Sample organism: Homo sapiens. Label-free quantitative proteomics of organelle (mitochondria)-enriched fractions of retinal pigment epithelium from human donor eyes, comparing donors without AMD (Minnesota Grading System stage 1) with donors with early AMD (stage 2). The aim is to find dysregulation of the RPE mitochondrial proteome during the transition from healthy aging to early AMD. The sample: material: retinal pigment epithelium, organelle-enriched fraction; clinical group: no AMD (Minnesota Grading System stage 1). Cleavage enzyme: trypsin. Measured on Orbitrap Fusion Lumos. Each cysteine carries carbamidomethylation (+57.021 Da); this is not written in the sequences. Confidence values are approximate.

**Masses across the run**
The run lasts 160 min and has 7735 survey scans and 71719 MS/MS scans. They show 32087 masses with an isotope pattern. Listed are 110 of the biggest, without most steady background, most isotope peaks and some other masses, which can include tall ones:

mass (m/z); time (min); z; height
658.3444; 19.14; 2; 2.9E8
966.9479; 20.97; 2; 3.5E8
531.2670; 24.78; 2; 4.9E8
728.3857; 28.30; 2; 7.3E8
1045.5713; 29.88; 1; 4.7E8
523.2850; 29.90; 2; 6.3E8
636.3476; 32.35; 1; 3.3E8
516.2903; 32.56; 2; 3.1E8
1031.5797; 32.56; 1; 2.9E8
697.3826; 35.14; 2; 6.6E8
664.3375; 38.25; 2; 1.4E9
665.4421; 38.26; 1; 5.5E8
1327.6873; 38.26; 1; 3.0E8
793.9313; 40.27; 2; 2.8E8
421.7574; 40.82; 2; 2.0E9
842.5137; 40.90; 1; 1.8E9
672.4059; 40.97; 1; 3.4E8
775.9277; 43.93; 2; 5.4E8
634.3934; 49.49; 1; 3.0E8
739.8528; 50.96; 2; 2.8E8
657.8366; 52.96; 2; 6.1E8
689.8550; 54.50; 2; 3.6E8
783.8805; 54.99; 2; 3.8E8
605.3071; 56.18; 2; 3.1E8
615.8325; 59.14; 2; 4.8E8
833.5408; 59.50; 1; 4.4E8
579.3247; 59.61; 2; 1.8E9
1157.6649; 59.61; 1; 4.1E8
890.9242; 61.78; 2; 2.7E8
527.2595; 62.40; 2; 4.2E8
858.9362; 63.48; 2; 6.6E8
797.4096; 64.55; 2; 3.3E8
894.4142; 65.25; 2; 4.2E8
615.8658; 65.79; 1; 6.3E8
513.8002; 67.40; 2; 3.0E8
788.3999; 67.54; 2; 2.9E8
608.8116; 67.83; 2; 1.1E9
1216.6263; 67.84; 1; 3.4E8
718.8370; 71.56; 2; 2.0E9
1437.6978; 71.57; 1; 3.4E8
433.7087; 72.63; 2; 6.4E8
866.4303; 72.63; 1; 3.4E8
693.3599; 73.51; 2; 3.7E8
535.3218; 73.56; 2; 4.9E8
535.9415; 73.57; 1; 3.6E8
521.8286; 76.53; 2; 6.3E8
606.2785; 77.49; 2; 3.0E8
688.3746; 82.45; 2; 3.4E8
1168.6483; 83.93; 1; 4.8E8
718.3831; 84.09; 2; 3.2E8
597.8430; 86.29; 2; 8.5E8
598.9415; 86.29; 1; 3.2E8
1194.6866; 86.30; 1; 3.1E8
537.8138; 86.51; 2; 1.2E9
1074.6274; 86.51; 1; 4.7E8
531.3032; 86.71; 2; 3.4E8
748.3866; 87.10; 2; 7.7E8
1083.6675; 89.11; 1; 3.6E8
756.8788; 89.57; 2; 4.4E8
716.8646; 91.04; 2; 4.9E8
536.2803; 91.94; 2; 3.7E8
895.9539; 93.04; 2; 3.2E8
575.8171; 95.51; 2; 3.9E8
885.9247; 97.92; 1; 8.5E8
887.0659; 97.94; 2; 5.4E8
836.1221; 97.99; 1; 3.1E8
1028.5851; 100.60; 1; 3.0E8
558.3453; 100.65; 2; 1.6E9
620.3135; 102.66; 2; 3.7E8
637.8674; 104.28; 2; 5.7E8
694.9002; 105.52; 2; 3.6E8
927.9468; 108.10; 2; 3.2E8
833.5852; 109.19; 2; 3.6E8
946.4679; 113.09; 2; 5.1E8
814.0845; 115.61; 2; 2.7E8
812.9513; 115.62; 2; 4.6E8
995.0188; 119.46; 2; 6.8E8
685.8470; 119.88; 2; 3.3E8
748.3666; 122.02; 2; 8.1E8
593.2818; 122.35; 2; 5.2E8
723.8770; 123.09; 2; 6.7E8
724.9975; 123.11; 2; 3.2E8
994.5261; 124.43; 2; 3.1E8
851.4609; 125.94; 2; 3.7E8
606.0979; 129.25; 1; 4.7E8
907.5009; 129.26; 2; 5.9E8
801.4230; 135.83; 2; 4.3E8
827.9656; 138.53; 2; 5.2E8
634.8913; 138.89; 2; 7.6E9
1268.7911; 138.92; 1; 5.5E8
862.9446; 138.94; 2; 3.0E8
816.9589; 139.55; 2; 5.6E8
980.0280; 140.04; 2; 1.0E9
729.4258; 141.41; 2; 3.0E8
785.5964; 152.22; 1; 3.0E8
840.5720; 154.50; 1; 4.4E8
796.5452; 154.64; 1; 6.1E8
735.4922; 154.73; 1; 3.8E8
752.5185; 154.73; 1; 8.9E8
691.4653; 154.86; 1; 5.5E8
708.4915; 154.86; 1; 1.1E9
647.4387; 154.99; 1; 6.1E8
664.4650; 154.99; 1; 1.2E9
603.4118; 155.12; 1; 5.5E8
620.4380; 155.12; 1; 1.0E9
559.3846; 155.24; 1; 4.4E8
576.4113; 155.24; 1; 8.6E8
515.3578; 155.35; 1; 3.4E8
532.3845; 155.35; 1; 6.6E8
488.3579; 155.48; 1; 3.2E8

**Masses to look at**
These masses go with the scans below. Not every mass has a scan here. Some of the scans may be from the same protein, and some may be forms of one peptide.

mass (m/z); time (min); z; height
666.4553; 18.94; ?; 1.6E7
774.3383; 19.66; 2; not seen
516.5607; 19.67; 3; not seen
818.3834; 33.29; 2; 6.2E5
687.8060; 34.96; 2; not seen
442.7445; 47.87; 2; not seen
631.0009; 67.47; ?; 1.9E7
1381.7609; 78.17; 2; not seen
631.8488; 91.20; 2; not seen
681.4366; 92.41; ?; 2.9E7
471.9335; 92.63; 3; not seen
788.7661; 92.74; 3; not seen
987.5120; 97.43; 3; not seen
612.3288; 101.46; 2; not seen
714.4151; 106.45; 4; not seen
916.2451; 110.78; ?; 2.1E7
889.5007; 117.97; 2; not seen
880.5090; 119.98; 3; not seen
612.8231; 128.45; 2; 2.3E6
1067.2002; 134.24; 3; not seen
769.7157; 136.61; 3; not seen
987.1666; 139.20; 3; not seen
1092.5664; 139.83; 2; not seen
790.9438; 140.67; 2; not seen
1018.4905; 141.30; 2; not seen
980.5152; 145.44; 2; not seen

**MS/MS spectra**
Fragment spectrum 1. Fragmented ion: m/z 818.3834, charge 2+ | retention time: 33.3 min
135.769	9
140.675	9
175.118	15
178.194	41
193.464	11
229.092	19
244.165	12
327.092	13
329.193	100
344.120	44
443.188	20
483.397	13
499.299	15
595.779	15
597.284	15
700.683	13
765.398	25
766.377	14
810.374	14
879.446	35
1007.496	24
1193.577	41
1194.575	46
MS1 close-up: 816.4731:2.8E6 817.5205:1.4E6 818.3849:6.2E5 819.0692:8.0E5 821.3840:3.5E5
Annotated peaks: 329.193 y3, 1194.575 y10 M+1, 344.120 b3, 1193.577 y10, 879.446 y8, 765.398 y7, 1007.496 y9, 443.188 b4, 229.092 b2, 499.299 y5, 597.284 y10++, 175.118 y1, 327.092 b3-NH3
Plausible peptides: {"NNDVWQNHEAVPGR": "99%"}

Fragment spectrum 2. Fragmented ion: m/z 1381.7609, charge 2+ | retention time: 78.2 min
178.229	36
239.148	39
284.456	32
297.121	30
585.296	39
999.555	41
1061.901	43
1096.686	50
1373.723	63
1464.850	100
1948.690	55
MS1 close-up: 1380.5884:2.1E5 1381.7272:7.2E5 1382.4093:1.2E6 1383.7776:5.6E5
Annotated peaks: 1464.850 y14, 1096.686 y10, 999.555 b10, 585.296 b6
Plausible peptides: {"AAQKADVLTTGAGNPVGDKLNVITVGPR": "60%", "something unlisted": "40%"}

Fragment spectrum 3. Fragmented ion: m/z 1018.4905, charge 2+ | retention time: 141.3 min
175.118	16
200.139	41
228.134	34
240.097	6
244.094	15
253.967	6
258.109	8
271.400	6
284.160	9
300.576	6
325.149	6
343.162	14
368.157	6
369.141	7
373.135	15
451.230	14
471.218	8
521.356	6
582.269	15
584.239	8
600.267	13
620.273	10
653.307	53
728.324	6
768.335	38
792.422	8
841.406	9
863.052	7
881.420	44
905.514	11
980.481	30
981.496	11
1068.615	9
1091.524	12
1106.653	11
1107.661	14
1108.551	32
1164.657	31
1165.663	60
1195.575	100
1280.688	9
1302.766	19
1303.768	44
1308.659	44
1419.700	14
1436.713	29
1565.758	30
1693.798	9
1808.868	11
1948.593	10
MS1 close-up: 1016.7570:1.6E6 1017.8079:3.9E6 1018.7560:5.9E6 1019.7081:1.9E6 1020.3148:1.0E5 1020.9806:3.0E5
Annotated peaks: 1195.575 y10, 653.307 y5, 1308.659 y11, 881.420 y7, 200.139 a2, 768.335 y6, 228.134 b2, 1108.551 y9, 1565.758 y13, 980.481 y8, 1436.713 y12, 175.118 y1, 244.094 int DQ, 582.269 y4, 373.135 int DQE, 451.230 y3, 1419.700 y12-NH3, 343.162 b3, 600.267 b5, 1091.524 y9-NH3, 1808.868 y15, 841.406 b7, 1693.798 y14, 471.218 b4, 258.109 int QE, 240.097 int QE-H2O, 728.324 b6, 325.149 b3-H2O
Plausible peptides: {"NLDQEQLSQVLDAMFER": "99%"}

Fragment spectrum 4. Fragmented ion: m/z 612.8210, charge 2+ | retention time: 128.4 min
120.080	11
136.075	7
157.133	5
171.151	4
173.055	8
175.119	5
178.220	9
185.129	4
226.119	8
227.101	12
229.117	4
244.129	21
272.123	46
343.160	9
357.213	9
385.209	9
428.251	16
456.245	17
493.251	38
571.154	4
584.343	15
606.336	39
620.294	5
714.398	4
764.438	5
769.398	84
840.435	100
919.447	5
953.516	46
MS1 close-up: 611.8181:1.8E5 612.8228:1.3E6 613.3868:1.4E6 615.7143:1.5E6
Annotated peaks: 840.435 y7, 769.398 y6, 953.516 y8, 272.123 b3, 606.336 y5, 493.251 y4, 244.129 a3, 456.245 b5, 428.251 a5, 120.080 F immonium, 385.209 b4, 357.213 a4, 173.055 b2, 136.075 Y immonium, 175.119 y1, 157.133 int LA-CO, 185.129 int LA
Plausible peptides: {"N(deam)GVLAYIGNFR": "98%"}

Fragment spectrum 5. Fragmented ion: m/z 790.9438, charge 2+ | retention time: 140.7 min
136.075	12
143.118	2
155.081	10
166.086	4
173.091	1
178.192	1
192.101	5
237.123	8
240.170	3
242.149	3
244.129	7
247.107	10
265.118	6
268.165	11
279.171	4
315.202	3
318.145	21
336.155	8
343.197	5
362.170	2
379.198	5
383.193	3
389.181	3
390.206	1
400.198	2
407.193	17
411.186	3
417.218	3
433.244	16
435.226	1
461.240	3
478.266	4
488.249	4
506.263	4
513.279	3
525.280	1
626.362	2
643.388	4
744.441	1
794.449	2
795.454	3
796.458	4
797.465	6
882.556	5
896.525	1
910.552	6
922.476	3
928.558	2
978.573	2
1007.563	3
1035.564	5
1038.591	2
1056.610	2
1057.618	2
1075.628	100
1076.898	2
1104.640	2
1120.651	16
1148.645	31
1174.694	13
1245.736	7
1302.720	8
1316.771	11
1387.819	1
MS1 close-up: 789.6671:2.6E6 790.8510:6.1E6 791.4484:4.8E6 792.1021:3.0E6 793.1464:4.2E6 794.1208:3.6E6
Annotated peaks: 1075.628 y9, 1148.645 b10, 318.145 b3-H2O, 407.193 b4, 1120.651 a10, 433.244 y4, 1174.694 y10, 136.075 Y immonium, 1316.771 y12, 268.165 int AVP, 247.107 b2-H2O, 155.081 int PG, 336.155 b3, 1302.720 b12, 237.123 a2, 244.129 int TAA, 1245.736 y11, 265.118 b2, 343.197 int TAAV, 379.198 a4, 1035.564 b9, 488.249 b5-H2O, 478.266 a5, 643.388 int PYRLL, 279.171 y2, 166.086 y1, 506.263 b5, 1007.563 a9, 389.181 b4-H2O, 922.476 b8, 242.149 int AAV, 978.573 y8, 173.091 int TA
Plausible peptides: {"YTAAVPYRLLPGIF": "99%"}

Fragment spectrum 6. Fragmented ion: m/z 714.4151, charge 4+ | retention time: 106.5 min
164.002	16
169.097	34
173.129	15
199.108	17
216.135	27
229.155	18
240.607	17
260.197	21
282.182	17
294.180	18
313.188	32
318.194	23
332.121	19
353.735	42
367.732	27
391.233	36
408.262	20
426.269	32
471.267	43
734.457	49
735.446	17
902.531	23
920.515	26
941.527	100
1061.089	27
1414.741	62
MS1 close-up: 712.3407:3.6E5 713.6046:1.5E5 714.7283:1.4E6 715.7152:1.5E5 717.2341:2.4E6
Annotated peaks: 941.527 y8, 1414.741 y13, 734.457 b7, 471.267 y8++, 391.233 int PPPV, 169.097 int PA, 426.269 int LPSK, 313.188 int PSK, 367.732 b7++, 1061.089 y20++, 216.135 b2, 920.515 y17++, 318.194 b6++, 902.531 b9, 260.197 y2, 294.180 int PPV, 282.182 int PAL, 199.108 b2-NH3
Plausible peptides: {"SKKPPPVPALPSKLPTFGAPEQLVDLK": "90%"}

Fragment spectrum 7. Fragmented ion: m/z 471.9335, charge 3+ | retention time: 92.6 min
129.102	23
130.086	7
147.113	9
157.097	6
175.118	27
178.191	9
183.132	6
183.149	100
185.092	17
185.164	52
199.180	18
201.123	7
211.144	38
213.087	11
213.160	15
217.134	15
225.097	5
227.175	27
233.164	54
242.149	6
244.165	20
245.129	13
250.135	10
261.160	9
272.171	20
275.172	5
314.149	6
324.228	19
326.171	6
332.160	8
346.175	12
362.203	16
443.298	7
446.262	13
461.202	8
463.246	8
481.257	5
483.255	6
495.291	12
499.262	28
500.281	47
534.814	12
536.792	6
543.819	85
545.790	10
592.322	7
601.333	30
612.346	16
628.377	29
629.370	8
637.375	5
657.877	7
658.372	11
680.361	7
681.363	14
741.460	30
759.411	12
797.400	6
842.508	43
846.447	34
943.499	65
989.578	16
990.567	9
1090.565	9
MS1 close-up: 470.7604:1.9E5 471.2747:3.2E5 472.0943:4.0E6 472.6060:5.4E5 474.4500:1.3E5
Annotated peaks: 183.149 a2, 943.499 y8, 211.144 b2, 846.447 y7, 499.262 y4, 129.102 y1-H2O, 324.228 b3, 612.346 y5, 362.203 y3, 759.411 y6, 545.790 y9++, 250.135 y4++, 1090.565 y9, 147.113 y1, 332.160 int FPS, 463.246 y8-H2O++, 130.086 y1-NH3, 314.149 int FPS-H2O, 637.375 b6-H2O, 275.172 y2, 481.257 y4-H2O
Plausible peptides: {"PILFPSFIHSQK": "99%"}

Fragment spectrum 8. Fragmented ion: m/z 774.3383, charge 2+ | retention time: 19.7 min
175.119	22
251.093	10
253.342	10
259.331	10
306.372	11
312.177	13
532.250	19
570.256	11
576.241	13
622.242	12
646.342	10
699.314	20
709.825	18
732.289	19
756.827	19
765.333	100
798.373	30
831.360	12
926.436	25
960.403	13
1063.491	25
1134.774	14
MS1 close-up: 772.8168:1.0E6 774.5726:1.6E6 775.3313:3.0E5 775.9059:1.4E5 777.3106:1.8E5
Annotated peaks: 765.333 precursor-H2O++, 798.373 y6, 926.436 y7, 1063.491 y8, 175.119 y1, 699.314 y5, 732.289 b6-H2O, 532.250 y8++, 709.825 y11++, 312.177 y2, 960.403 b8-H2O, 622.242 b5, 831.360 b7-H2O, 570.256 y4
Plausible peptides: {"EPEEHQVEEEHR": "99%"}

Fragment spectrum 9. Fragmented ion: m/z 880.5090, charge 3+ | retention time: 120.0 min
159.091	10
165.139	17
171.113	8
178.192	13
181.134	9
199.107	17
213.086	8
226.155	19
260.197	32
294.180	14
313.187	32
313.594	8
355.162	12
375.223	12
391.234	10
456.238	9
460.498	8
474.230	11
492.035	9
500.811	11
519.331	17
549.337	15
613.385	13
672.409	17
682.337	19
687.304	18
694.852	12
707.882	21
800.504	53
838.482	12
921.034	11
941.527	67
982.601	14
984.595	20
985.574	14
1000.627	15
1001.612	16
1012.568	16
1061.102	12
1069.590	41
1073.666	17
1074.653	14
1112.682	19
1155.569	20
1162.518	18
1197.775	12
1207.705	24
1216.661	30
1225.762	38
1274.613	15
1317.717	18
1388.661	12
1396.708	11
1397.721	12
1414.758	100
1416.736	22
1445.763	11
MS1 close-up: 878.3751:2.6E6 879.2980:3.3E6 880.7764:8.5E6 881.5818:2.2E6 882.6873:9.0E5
Against scan 6, this peptide measures about 215.13 Da lighter. Recurring here: that scan's y2, y8, y13 and y20++. Moved by the same mass: that scan's b7 to 519.331 (b5 here).
Annotated peaks: 1414.758 y13, 941.527 y8, 800.504 b8, 1069.590 y10, 1225.762 b12, 313.187 int PSK, 260.197 y2, 1216.661 y11, 707.882 y13++, 984.595 b10, 1112.682 b11, 682.337 int PEQLVD, 226.155 b2, 1317.717 y12, 519.331 b5, 199.107 int PT, 1012.568 y9, 294.180 int PPV, 613.385 b12++, 1061.102 y20++, 375.223 y3, 1197.775 a12, 355.162 int PEQ, 1397.721 y13-NH3, 391.234 int PPPV, 171.113 int PT-CO
Plausible peptides: {"KPPPVPALPSKLPTFGAPEQLVDLK": "99%"}

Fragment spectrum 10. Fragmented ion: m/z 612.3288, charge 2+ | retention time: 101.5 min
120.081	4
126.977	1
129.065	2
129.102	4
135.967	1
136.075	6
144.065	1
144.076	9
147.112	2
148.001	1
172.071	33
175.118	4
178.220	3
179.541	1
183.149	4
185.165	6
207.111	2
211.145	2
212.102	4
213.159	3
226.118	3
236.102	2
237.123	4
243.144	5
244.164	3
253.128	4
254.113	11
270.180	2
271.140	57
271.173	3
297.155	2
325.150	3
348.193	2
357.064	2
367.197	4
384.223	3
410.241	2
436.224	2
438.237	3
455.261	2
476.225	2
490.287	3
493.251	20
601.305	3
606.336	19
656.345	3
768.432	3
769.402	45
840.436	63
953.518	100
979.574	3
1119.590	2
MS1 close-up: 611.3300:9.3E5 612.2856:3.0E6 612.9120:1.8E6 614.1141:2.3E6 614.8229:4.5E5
Against scan 4, this peptide measures about 0.98 Da lighter. The peaks in common include scan 4's y1, y4, y5, y6, y7 and y8. Shifted by that mass: that scan's b2 to 172.071, b3 to 271.140, b4 to 384.223, b5 to 455.261.
Annotated peaks: 953.518 y8, 840.436 y7, 271.140 b3, 769.402 y6, 172.071 b2, 493.251 y4, 606.336 y5, 254.113 b3-NH3, 144.076 a2, 136.075 Y immonium, 185.165 int VL-CO, 243.144 a3, 367.197 b4-NH3, 253.128 b3-H2O, 120.081 F immonium, 175.118 y1, 213.159 int VL, 384.223 b4, 438.237 b5-NH3, 476.225 y4-NH3, 455.261 b5, 270.180 int GVL, 348.193 int LAY
Plausible peptides: {"NGVLAYIGNFR": "99%"}

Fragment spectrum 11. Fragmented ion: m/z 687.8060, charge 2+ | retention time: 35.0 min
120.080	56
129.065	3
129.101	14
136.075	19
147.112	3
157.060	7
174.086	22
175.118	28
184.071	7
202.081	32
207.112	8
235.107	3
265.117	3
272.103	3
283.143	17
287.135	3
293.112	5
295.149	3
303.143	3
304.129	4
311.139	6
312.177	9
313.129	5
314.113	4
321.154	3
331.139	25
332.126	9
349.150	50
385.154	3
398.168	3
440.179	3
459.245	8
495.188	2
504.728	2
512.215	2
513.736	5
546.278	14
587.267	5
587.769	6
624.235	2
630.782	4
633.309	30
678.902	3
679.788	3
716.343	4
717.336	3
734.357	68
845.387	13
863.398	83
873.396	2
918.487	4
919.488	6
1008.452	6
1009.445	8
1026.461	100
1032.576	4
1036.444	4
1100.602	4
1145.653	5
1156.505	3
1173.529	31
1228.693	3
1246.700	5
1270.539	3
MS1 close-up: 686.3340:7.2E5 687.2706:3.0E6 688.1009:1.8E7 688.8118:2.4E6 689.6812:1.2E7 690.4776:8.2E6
Annotated peaks: 1026.461 y8, 863.398 y7, 734.357 y6, 120.080 F immonium, 349.150 b3, 202.081 b2, 1173.529 y9, 633.309 y5, 175.118 y1, 331.139 b3-H2O, 174.086 a2, 136.075 Y immonium, 283.143 int FY-CO, 546.278 y4, 845.387 y7-H2O, 312.177 y2, 332.126 b3-NH3, 207.112 int SF-CO, 459.245 y3, 184.071 b2-H2O, 1008.452 y8-H2O, 587.769 y9++ M+1, 311.139 int FY, 587.267 y9++, 293.112 int YE, 513.736 y8++, 716.343 y6-H2O, 630.782 y10++, 265.117 int YE-CO, 235.107 int SF, 321.154 a3, 295.149 y2-NH3, 440.179 int FYE, 717.336 y6-NH3, 1156.505 y9-NH3, 398.168 int SFY, 495.188 b4-NH3, 512.215 b4, 504.728 y8-H2O++
Plausible peptides: {"NSFYETSSFHR": "99%"}

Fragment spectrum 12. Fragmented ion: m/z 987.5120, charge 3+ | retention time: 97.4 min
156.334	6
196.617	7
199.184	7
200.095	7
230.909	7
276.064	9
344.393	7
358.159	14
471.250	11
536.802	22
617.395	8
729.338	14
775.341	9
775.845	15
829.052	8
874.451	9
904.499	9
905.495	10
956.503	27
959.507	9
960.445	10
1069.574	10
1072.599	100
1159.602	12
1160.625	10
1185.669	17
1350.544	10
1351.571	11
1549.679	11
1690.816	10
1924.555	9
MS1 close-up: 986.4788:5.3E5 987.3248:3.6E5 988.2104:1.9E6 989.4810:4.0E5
Annotated peaks: 1072.599 y10, 536.802 y10++, 1185.669 y11, 775.845 b14++ M+1, 1159.602 b11, 1549.679 b14, 471.250 b9-H2O++, 905.495 y8 M+1, 904.499 y8, 775.341 b14++, 276.064 int DC, 959.507 b9, 617.395 y5
Plausible peptides: {"AKPYEGSILEADCDILIPAASEKQLTK": "90%"}

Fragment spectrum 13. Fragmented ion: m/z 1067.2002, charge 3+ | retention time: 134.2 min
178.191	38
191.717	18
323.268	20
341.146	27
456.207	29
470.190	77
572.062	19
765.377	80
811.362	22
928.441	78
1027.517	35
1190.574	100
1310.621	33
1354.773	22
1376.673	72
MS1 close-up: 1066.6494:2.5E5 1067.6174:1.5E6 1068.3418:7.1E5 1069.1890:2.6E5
Annotated peaks: 1190.574 y9, 765.377 y6, 928.441 y7, 470.190 b4, 1376.673 y11, 1027.517 y8, 1310.621 b11, 456.207 y7-NH3++, 341.146 b3, 811.362 b7
Plausible peptides: {"DPQEPIMKEEIFGPVLSVYVYPDDKYK": "90%"}

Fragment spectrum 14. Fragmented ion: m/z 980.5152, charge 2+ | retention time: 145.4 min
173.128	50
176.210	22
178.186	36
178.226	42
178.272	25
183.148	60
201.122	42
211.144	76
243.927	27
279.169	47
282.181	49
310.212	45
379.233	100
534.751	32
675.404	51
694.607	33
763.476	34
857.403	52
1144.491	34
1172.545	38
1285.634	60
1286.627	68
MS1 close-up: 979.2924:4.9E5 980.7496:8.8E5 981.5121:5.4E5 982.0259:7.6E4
Annotated peaks: 675.404 y6, 173.128 a2, 282.181 b3-H2O, 279.169 y2, 310.212 int PLV, 201.122 b2, 1172.545 b12
Plausible peptides: {"VTVEPQDSGTSALPLVSLF": "60%", "something unlisted": "40%"}

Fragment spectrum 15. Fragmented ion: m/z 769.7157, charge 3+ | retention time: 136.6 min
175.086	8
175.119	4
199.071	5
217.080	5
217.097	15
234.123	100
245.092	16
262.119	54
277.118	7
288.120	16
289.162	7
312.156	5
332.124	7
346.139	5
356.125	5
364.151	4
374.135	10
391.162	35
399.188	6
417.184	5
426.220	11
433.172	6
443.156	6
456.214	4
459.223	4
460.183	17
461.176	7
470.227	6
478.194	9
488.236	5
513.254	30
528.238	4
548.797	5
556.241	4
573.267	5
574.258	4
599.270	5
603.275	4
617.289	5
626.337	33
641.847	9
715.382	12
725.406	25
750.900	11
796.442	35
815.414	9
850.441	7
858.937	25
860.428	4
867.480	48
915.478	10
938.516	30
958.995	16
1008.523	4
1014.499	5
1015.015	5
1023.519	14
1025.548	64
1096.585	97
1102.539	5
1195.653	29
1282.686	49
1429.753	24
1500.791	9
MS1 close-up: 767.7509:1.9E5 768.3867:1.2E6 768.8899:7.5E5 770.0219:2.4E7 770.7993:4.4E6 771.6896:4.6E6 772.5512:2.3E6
Annotated peaks: 234.123 a2, 1096.585 y11, 1025.548 y10, 262.119 b2, 1282.686 y13, 867.480 y8, 796.442 y7, 391.162 b3, 626.337 y5, 513.254 y4, 938.516 y9, 1195.653 y12, 858.937 y17++, 725.406 y6, 1429.753 y14, 460.183 b4-H2O, 245.092 b2-NH3, 958.995 y19++, 288.120 int SEA, 1023.519 y20++, 715.382 y14++, 426.220 y3, 750.900 y15++, 915.478 y18++, 374.135 b3-NH3, 478.194 b4, 1500.791 y15, 815.414 y16++, 641.847 y13++, 289.162 y2, 277.118 int FE, 548.797 y11++, 217.080 int ES, 199.071 int ES-H2O, 573.267 b5-H2O, 346.139 int FES-H2O, 175.119 y1, 1008.523 y10-NH3, 364.151 int FES
Plausible peptides: {"NFESLSEAFSVASAAAVLSHNR": "99%"}

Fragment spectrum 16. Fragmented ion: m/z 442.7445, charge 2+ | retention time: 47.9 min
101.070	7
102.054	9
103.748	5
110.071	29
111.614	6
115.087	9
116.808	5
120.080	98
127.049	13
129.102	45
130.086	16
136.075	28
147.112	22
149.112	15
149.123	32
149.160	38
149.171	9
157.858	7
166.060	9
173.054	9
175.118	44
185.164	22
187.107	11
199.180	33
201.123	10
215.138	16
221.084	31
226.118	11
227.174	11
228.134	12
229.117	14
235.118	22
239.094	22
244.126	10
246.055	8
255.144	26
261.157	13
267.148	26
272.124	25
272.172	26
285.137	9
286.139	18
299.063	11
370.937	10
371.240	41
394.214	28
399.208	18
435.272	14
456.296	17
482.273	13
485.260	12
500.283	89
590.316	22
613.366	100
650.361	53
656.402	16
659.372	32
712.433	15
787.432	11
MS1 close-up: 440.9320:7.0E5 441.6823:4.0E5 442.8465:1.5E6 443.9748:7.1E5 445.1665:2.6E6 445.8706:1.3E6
Annotated peaks: 613.366 y5, 500.283 y4, 175.118 y1, 371.240 y3, 272.172 y2, 255.144 y2-NH3, 272.124 b3, 712.433 y6, 482.273 y4-H2O, 244.126 a3, 173.054 b2, 102.054 E immonium
Plausible peptides: {"GDVLEVPR": "99%"}

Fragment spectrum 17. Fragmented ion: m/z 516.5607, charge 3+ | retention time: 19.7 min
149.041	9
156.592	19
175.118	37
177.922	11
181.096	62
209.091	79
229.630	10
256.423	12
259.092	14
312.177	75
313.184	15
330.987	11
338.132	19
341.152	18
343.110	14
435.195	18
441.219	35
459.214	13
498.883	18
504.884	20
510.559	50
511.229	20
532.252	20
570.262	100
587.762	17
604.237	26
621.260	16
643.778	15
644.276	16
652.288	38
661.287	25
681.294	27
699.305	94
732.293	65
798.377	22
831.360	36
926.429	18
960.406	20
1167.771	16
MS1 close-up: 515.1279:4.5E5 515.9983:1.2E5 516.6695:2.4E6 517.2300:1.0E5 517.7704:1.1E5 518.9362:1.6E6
The same neutral mass as scan 8, in a different charge state and at about the same time. Recurring here: that scan's y1, y2, y4, y5, y6, y7 and y8++.
Annotated peaks: 570.262 y4, 699.305 y5, 209.091 b2-H2O, 312.177 y2, 732.293 b6-H2O, 510.559 precursor-H2O+++, 652.288 y10-H2O++, 175.118 y1, 831.360 b7-H2O, 441.219 y3, 681.294 y5-H2O, 604.237 b5-H2O, 661.287 y10++, 798.377 y6, 960.406 b8-H2O, 532.252 y8++, 156.592 y2++, 338.132 b3-H2O, 341.152 y5-H2O++, 926.429 y7, 587.762 y9-H2O++, 621.260 int PEEHQ, 259.092 int EE
Plausible peptides: {"EPEEHQVEEEHR": "99%"}

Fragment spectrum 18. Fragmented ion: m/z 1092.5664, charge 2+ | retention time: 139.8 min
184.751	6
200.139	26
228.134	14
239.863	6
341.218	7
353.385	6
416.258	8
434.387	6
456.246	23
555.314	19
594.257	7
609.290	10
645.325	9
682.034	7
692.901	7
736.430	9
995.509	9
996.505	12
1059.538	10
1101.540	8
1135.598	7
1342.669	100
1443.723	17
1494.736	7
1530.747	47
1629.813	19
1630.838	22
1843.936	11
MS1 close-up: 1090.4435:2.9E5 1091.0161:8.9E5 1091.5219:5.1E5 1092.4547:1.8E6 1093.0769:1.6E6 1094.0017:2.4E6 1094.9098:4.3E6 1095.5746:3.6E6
Annotated peaks: 1342.669 y12, 1530.747 y14, 200.139 a2, 456.246 b4, 555.314 b5, 1629.813 y15, 1443.723 y13, 228.134 b2, 1843.936 y17, 1059.538 y10, 645.325 y6, 416.258 y3, 341.218 b3
Plausible peptides: {"NIIDVVSTPWTAELGGDQLR": "99%"}

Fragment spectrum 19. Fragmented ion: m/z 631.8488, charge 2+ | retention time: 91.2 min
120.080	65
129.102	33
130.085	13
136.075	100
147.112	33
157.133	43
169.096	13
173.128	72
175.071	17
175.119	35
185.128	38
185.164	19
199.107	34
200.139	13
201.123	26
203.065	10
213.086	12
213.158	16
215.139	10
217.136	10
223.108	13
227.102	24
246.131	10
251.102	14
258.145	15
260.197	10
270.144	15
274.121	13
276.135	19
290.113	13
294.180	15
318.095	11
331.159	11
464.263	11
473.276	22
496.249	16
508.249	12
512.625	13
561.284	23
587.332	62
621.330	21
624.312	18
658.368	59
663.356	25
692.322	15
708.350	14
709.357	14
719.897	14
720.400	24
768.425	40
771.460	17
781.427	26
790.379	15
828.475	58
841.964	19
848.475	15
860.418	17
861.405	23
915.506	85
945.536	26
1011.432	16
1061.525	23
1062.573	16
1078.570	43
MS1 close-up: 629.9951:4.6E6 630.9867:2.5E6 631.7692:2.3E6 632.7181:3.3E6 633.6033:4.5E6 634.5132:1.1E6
Annotated peaks: 136.075 Y immonium, 915.506 y9, 587.332 y5, 658.368 y6, 828.475 y8, 157.133 a2, 1078.570 y10, 185.128 b2, 175.119 y1, 771.460 y7, 258.145 int SGI
Plausible peptides: {"ALYSGIAPAMLR": "99%"}

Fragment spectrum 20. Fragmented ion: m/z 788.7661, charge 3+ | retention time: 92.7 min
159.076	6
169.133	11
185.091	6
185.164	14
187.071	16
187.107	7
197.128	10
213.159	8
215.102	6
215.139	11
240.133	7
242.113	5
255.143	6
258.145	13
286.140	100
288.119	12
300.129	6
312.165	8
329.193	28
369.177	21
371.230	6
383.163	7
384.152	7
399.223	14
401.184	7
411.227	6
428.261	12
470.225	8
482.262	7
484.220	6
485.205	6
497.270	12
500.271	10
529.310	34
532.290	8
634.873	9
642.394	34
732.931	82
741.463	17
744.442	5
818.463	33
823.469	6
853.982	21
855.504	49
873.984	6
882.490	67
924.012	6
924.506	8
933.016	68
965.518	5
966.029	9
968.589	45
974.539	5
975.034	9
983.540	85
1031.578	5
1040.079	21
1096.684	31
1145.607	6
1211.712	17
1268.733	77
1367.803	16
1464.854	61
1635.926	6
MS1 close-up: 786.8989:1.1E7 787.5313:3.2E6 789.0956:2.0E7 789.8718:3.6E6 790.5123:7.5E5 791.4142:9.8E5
Annotated peaks: 286.140 b3, 983.540 y20++, 732.931 y14++, 1268.733 y12, 933.016 y19++, 882.490 y18++, 1464.854 y14, 855.504 y8, 968.589 y9, 529.310 y5, 642.394 y6, 818.463 y16++, 1096.684 y10, 329.193 y3, 853.982 y17++, 1040.079 y21++, 369.177 int PVGD, 741.463 y7, 1211.712 y11, 187.071 b2, 1367.803 y13, 185.164 int VL-CO, 399.223 b4, 258.145 a3, 428.261 y4, 497.270 int PVGDK, 215.139 int LT, 169.133 int PV-CO, 197.128 int PV, 500.271 b5, 634.873 y12++, 975.034 y20-NH3++, 924.506 y19-NH3++, 312.165 y3-NH3, 213.159 int VL, 482.262 b5-H2O, 187.107 int DV-CO, 255.143 y2-NH3, 873.984 y18-NH3++, 924.012 y19-H2O++, 1635.926 y16, 300.129 int GAGN, 371.230 a4, 159.076 a2, 215.102 int DV, 974.539 y20-H2O++, 1031.578 y21-NH3++
Plausible peptides: {"ADVLTTGAGNPVGDKLNVITVGPR": "99%"}

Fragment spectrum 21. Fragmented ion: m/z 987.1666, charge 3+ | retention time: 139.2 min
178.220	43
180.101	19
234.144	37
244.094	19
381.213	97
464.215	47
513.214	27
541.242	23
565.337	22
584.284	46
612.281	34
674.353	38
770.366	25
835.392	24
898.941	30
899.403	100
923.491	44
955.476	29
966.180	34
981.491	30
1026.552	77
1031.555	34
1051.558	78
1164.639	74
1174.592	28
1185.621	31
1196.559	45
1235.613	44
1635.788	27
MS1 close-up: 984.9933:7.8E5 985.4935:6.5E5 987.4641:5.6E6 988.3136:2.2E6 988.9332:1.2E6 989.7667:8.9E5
Annotated peaks: 899.403 b8, 381.213 y3, 1051.558 y9, 1164.639 y10, 584.284 a5, 1196.559 b11, 923.491 y8, 234.144 y2, 612.281 b5, 981.491 precursor-NH3+++, 1174.592 y21++, 513.214 b4, 835.392 b8-CH4SO, 565.337 y5, 244.094 int DQ
Plausible peptides: {"LM(ox)DHVGTEPSIKEDQVIQLMNAIFSK": "90%"}

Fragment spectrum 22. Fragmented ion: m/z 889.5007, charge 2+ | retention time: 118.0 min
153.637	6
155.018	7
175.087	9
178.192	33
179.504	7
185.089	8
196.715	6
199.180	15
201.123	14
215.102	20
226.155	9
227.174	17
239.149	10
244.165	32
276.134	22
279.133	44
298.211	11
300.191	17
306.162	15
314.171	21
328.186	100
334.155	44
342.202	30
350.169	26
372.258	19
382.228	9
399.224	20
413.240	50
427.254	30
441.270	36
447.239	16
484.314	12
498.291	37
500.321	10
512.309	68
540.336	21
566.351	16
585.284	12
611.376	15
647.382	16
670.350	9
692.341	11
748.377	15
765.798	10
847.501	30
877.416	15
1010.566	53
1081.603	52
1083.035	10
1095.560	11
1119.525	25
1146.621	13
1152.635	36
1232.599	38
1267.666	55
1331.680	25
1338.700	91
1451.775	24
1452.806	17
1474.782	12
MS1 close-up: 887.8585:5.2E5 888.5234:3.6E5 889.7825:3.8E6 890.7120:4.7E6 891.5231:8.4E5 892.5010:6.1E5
Annotated peaks: nothing assigned
Plausible peptides: no reliable match
Several fragments fit a peptide of similar m/z: VDIIADAAYSIFQKPK/2 at m/z 889.99, with 215.102 b2, 244.165 y2, 328.186 b3, 372.258 y3, 441.270 b4, 500.321 y4, 512.309 b5, 847.501 y7, 1010.566 y8, 1081.603 y9, 1152.635 y10, 1267.666 y11, 1338.700 y12

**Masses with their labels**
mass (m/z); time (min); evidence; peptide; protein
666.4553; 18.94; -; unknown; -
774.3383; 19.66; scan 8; EPEEHQVEEEHR; GOLIM4
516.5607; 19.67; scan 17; EPEEHQVEEEHR; GOLIM4
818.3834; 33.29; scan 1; NNDVWQNHEAVPGR; GOLIM4
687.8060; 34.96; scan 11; NSFYETSSFHR; LRAT
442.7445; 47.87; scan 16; GDVLEVPR; LRAT
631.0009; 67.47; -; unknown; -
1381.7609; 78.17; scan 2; AAQKADVLTTGAGNPVGDKLNVITVGPR (uncertain); CAT, if the peptide is right
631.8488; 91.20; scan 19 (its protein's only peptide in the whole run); ALYSGIAPAMLR; SLC25A30 (rests on one peptide)
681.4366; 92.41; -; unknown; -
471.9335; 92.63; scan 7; PILFPSFIHSQK; CAT
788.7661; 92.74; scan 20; ADVLTTGAGNPVGDKLNVITVGPR; CAT
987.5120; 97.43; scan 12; AKPYEGSILEADCDILIPAASEKQLTK; GLUD1
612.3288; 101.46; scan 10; NGVLAYIGNFR; TLCD4
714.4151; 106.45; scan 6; SKKPPPVPALPSKLPTFGAPEQLVDLK; TRIM25
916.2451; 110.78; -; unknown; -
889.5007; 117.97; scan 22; unknown; -
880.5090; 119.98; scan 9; KPPPVPALPSKLPTFGAPEQLVDLK; TRIM25
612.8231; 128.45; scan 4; N(deam)GVLAYIGNFR; TLCD4
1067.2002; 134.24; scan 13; DPQEPIMKEEIFGPVLSVYVYPDDKYK; ALDH4A1
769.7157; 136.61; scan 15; NFESLSEAFSVASAAAVLSHNR; RPN2
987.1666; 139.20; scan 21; LM(ox)DHVGTEPSIKEDQVIQLMNAIFSK; RPN2
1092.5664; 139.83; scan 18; NIIDVVSTPWTAELGGDQLR; GRAMD1C
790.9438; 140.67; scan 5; YTAAVPYRLLPGIF; DHCR7
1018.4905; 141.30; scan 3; NLDQEQLSQVLDAMFER; PRKAR2A
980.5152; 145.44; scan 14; VTVEPQDSGTSALPLVSLF (uncertain); MOGS, if the peptide is right

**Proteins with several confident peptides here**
- Scans 1, 8 and 17: 2 peptides of Golgi integral membrane protein 4 (GOLIM4, O00461). These scans cover residues 285-298 and 329-340 of its 696 residues.
- Scans 6 and 9: 2 peptides of E3 ubiquitin/ISG15 ligase TRIM25 (TRIM25, Q14258). These scans cover residues 390-416 of its 630 residues.
- Scans 7 and 20: 2 peptides of Catalase (CAT, P04040). These scans cover residues 24-47 and 158-169 of its 527 residues. Scan 2 may belong here too.
- Scans 11 and 16: 2 peptides of Lecithin retinol acyltransferase (LRAT, O95237). These scans cover residues 37-55 of its 230 residues.
- Scans 15 and 21: 2 peptides of Dolichyl-diphosphooligosaccharide--protein glycosyltransferase subunit 2 (RPN2, P04844). These scans cover residues 218-243 and 245-266 of its 631 residues.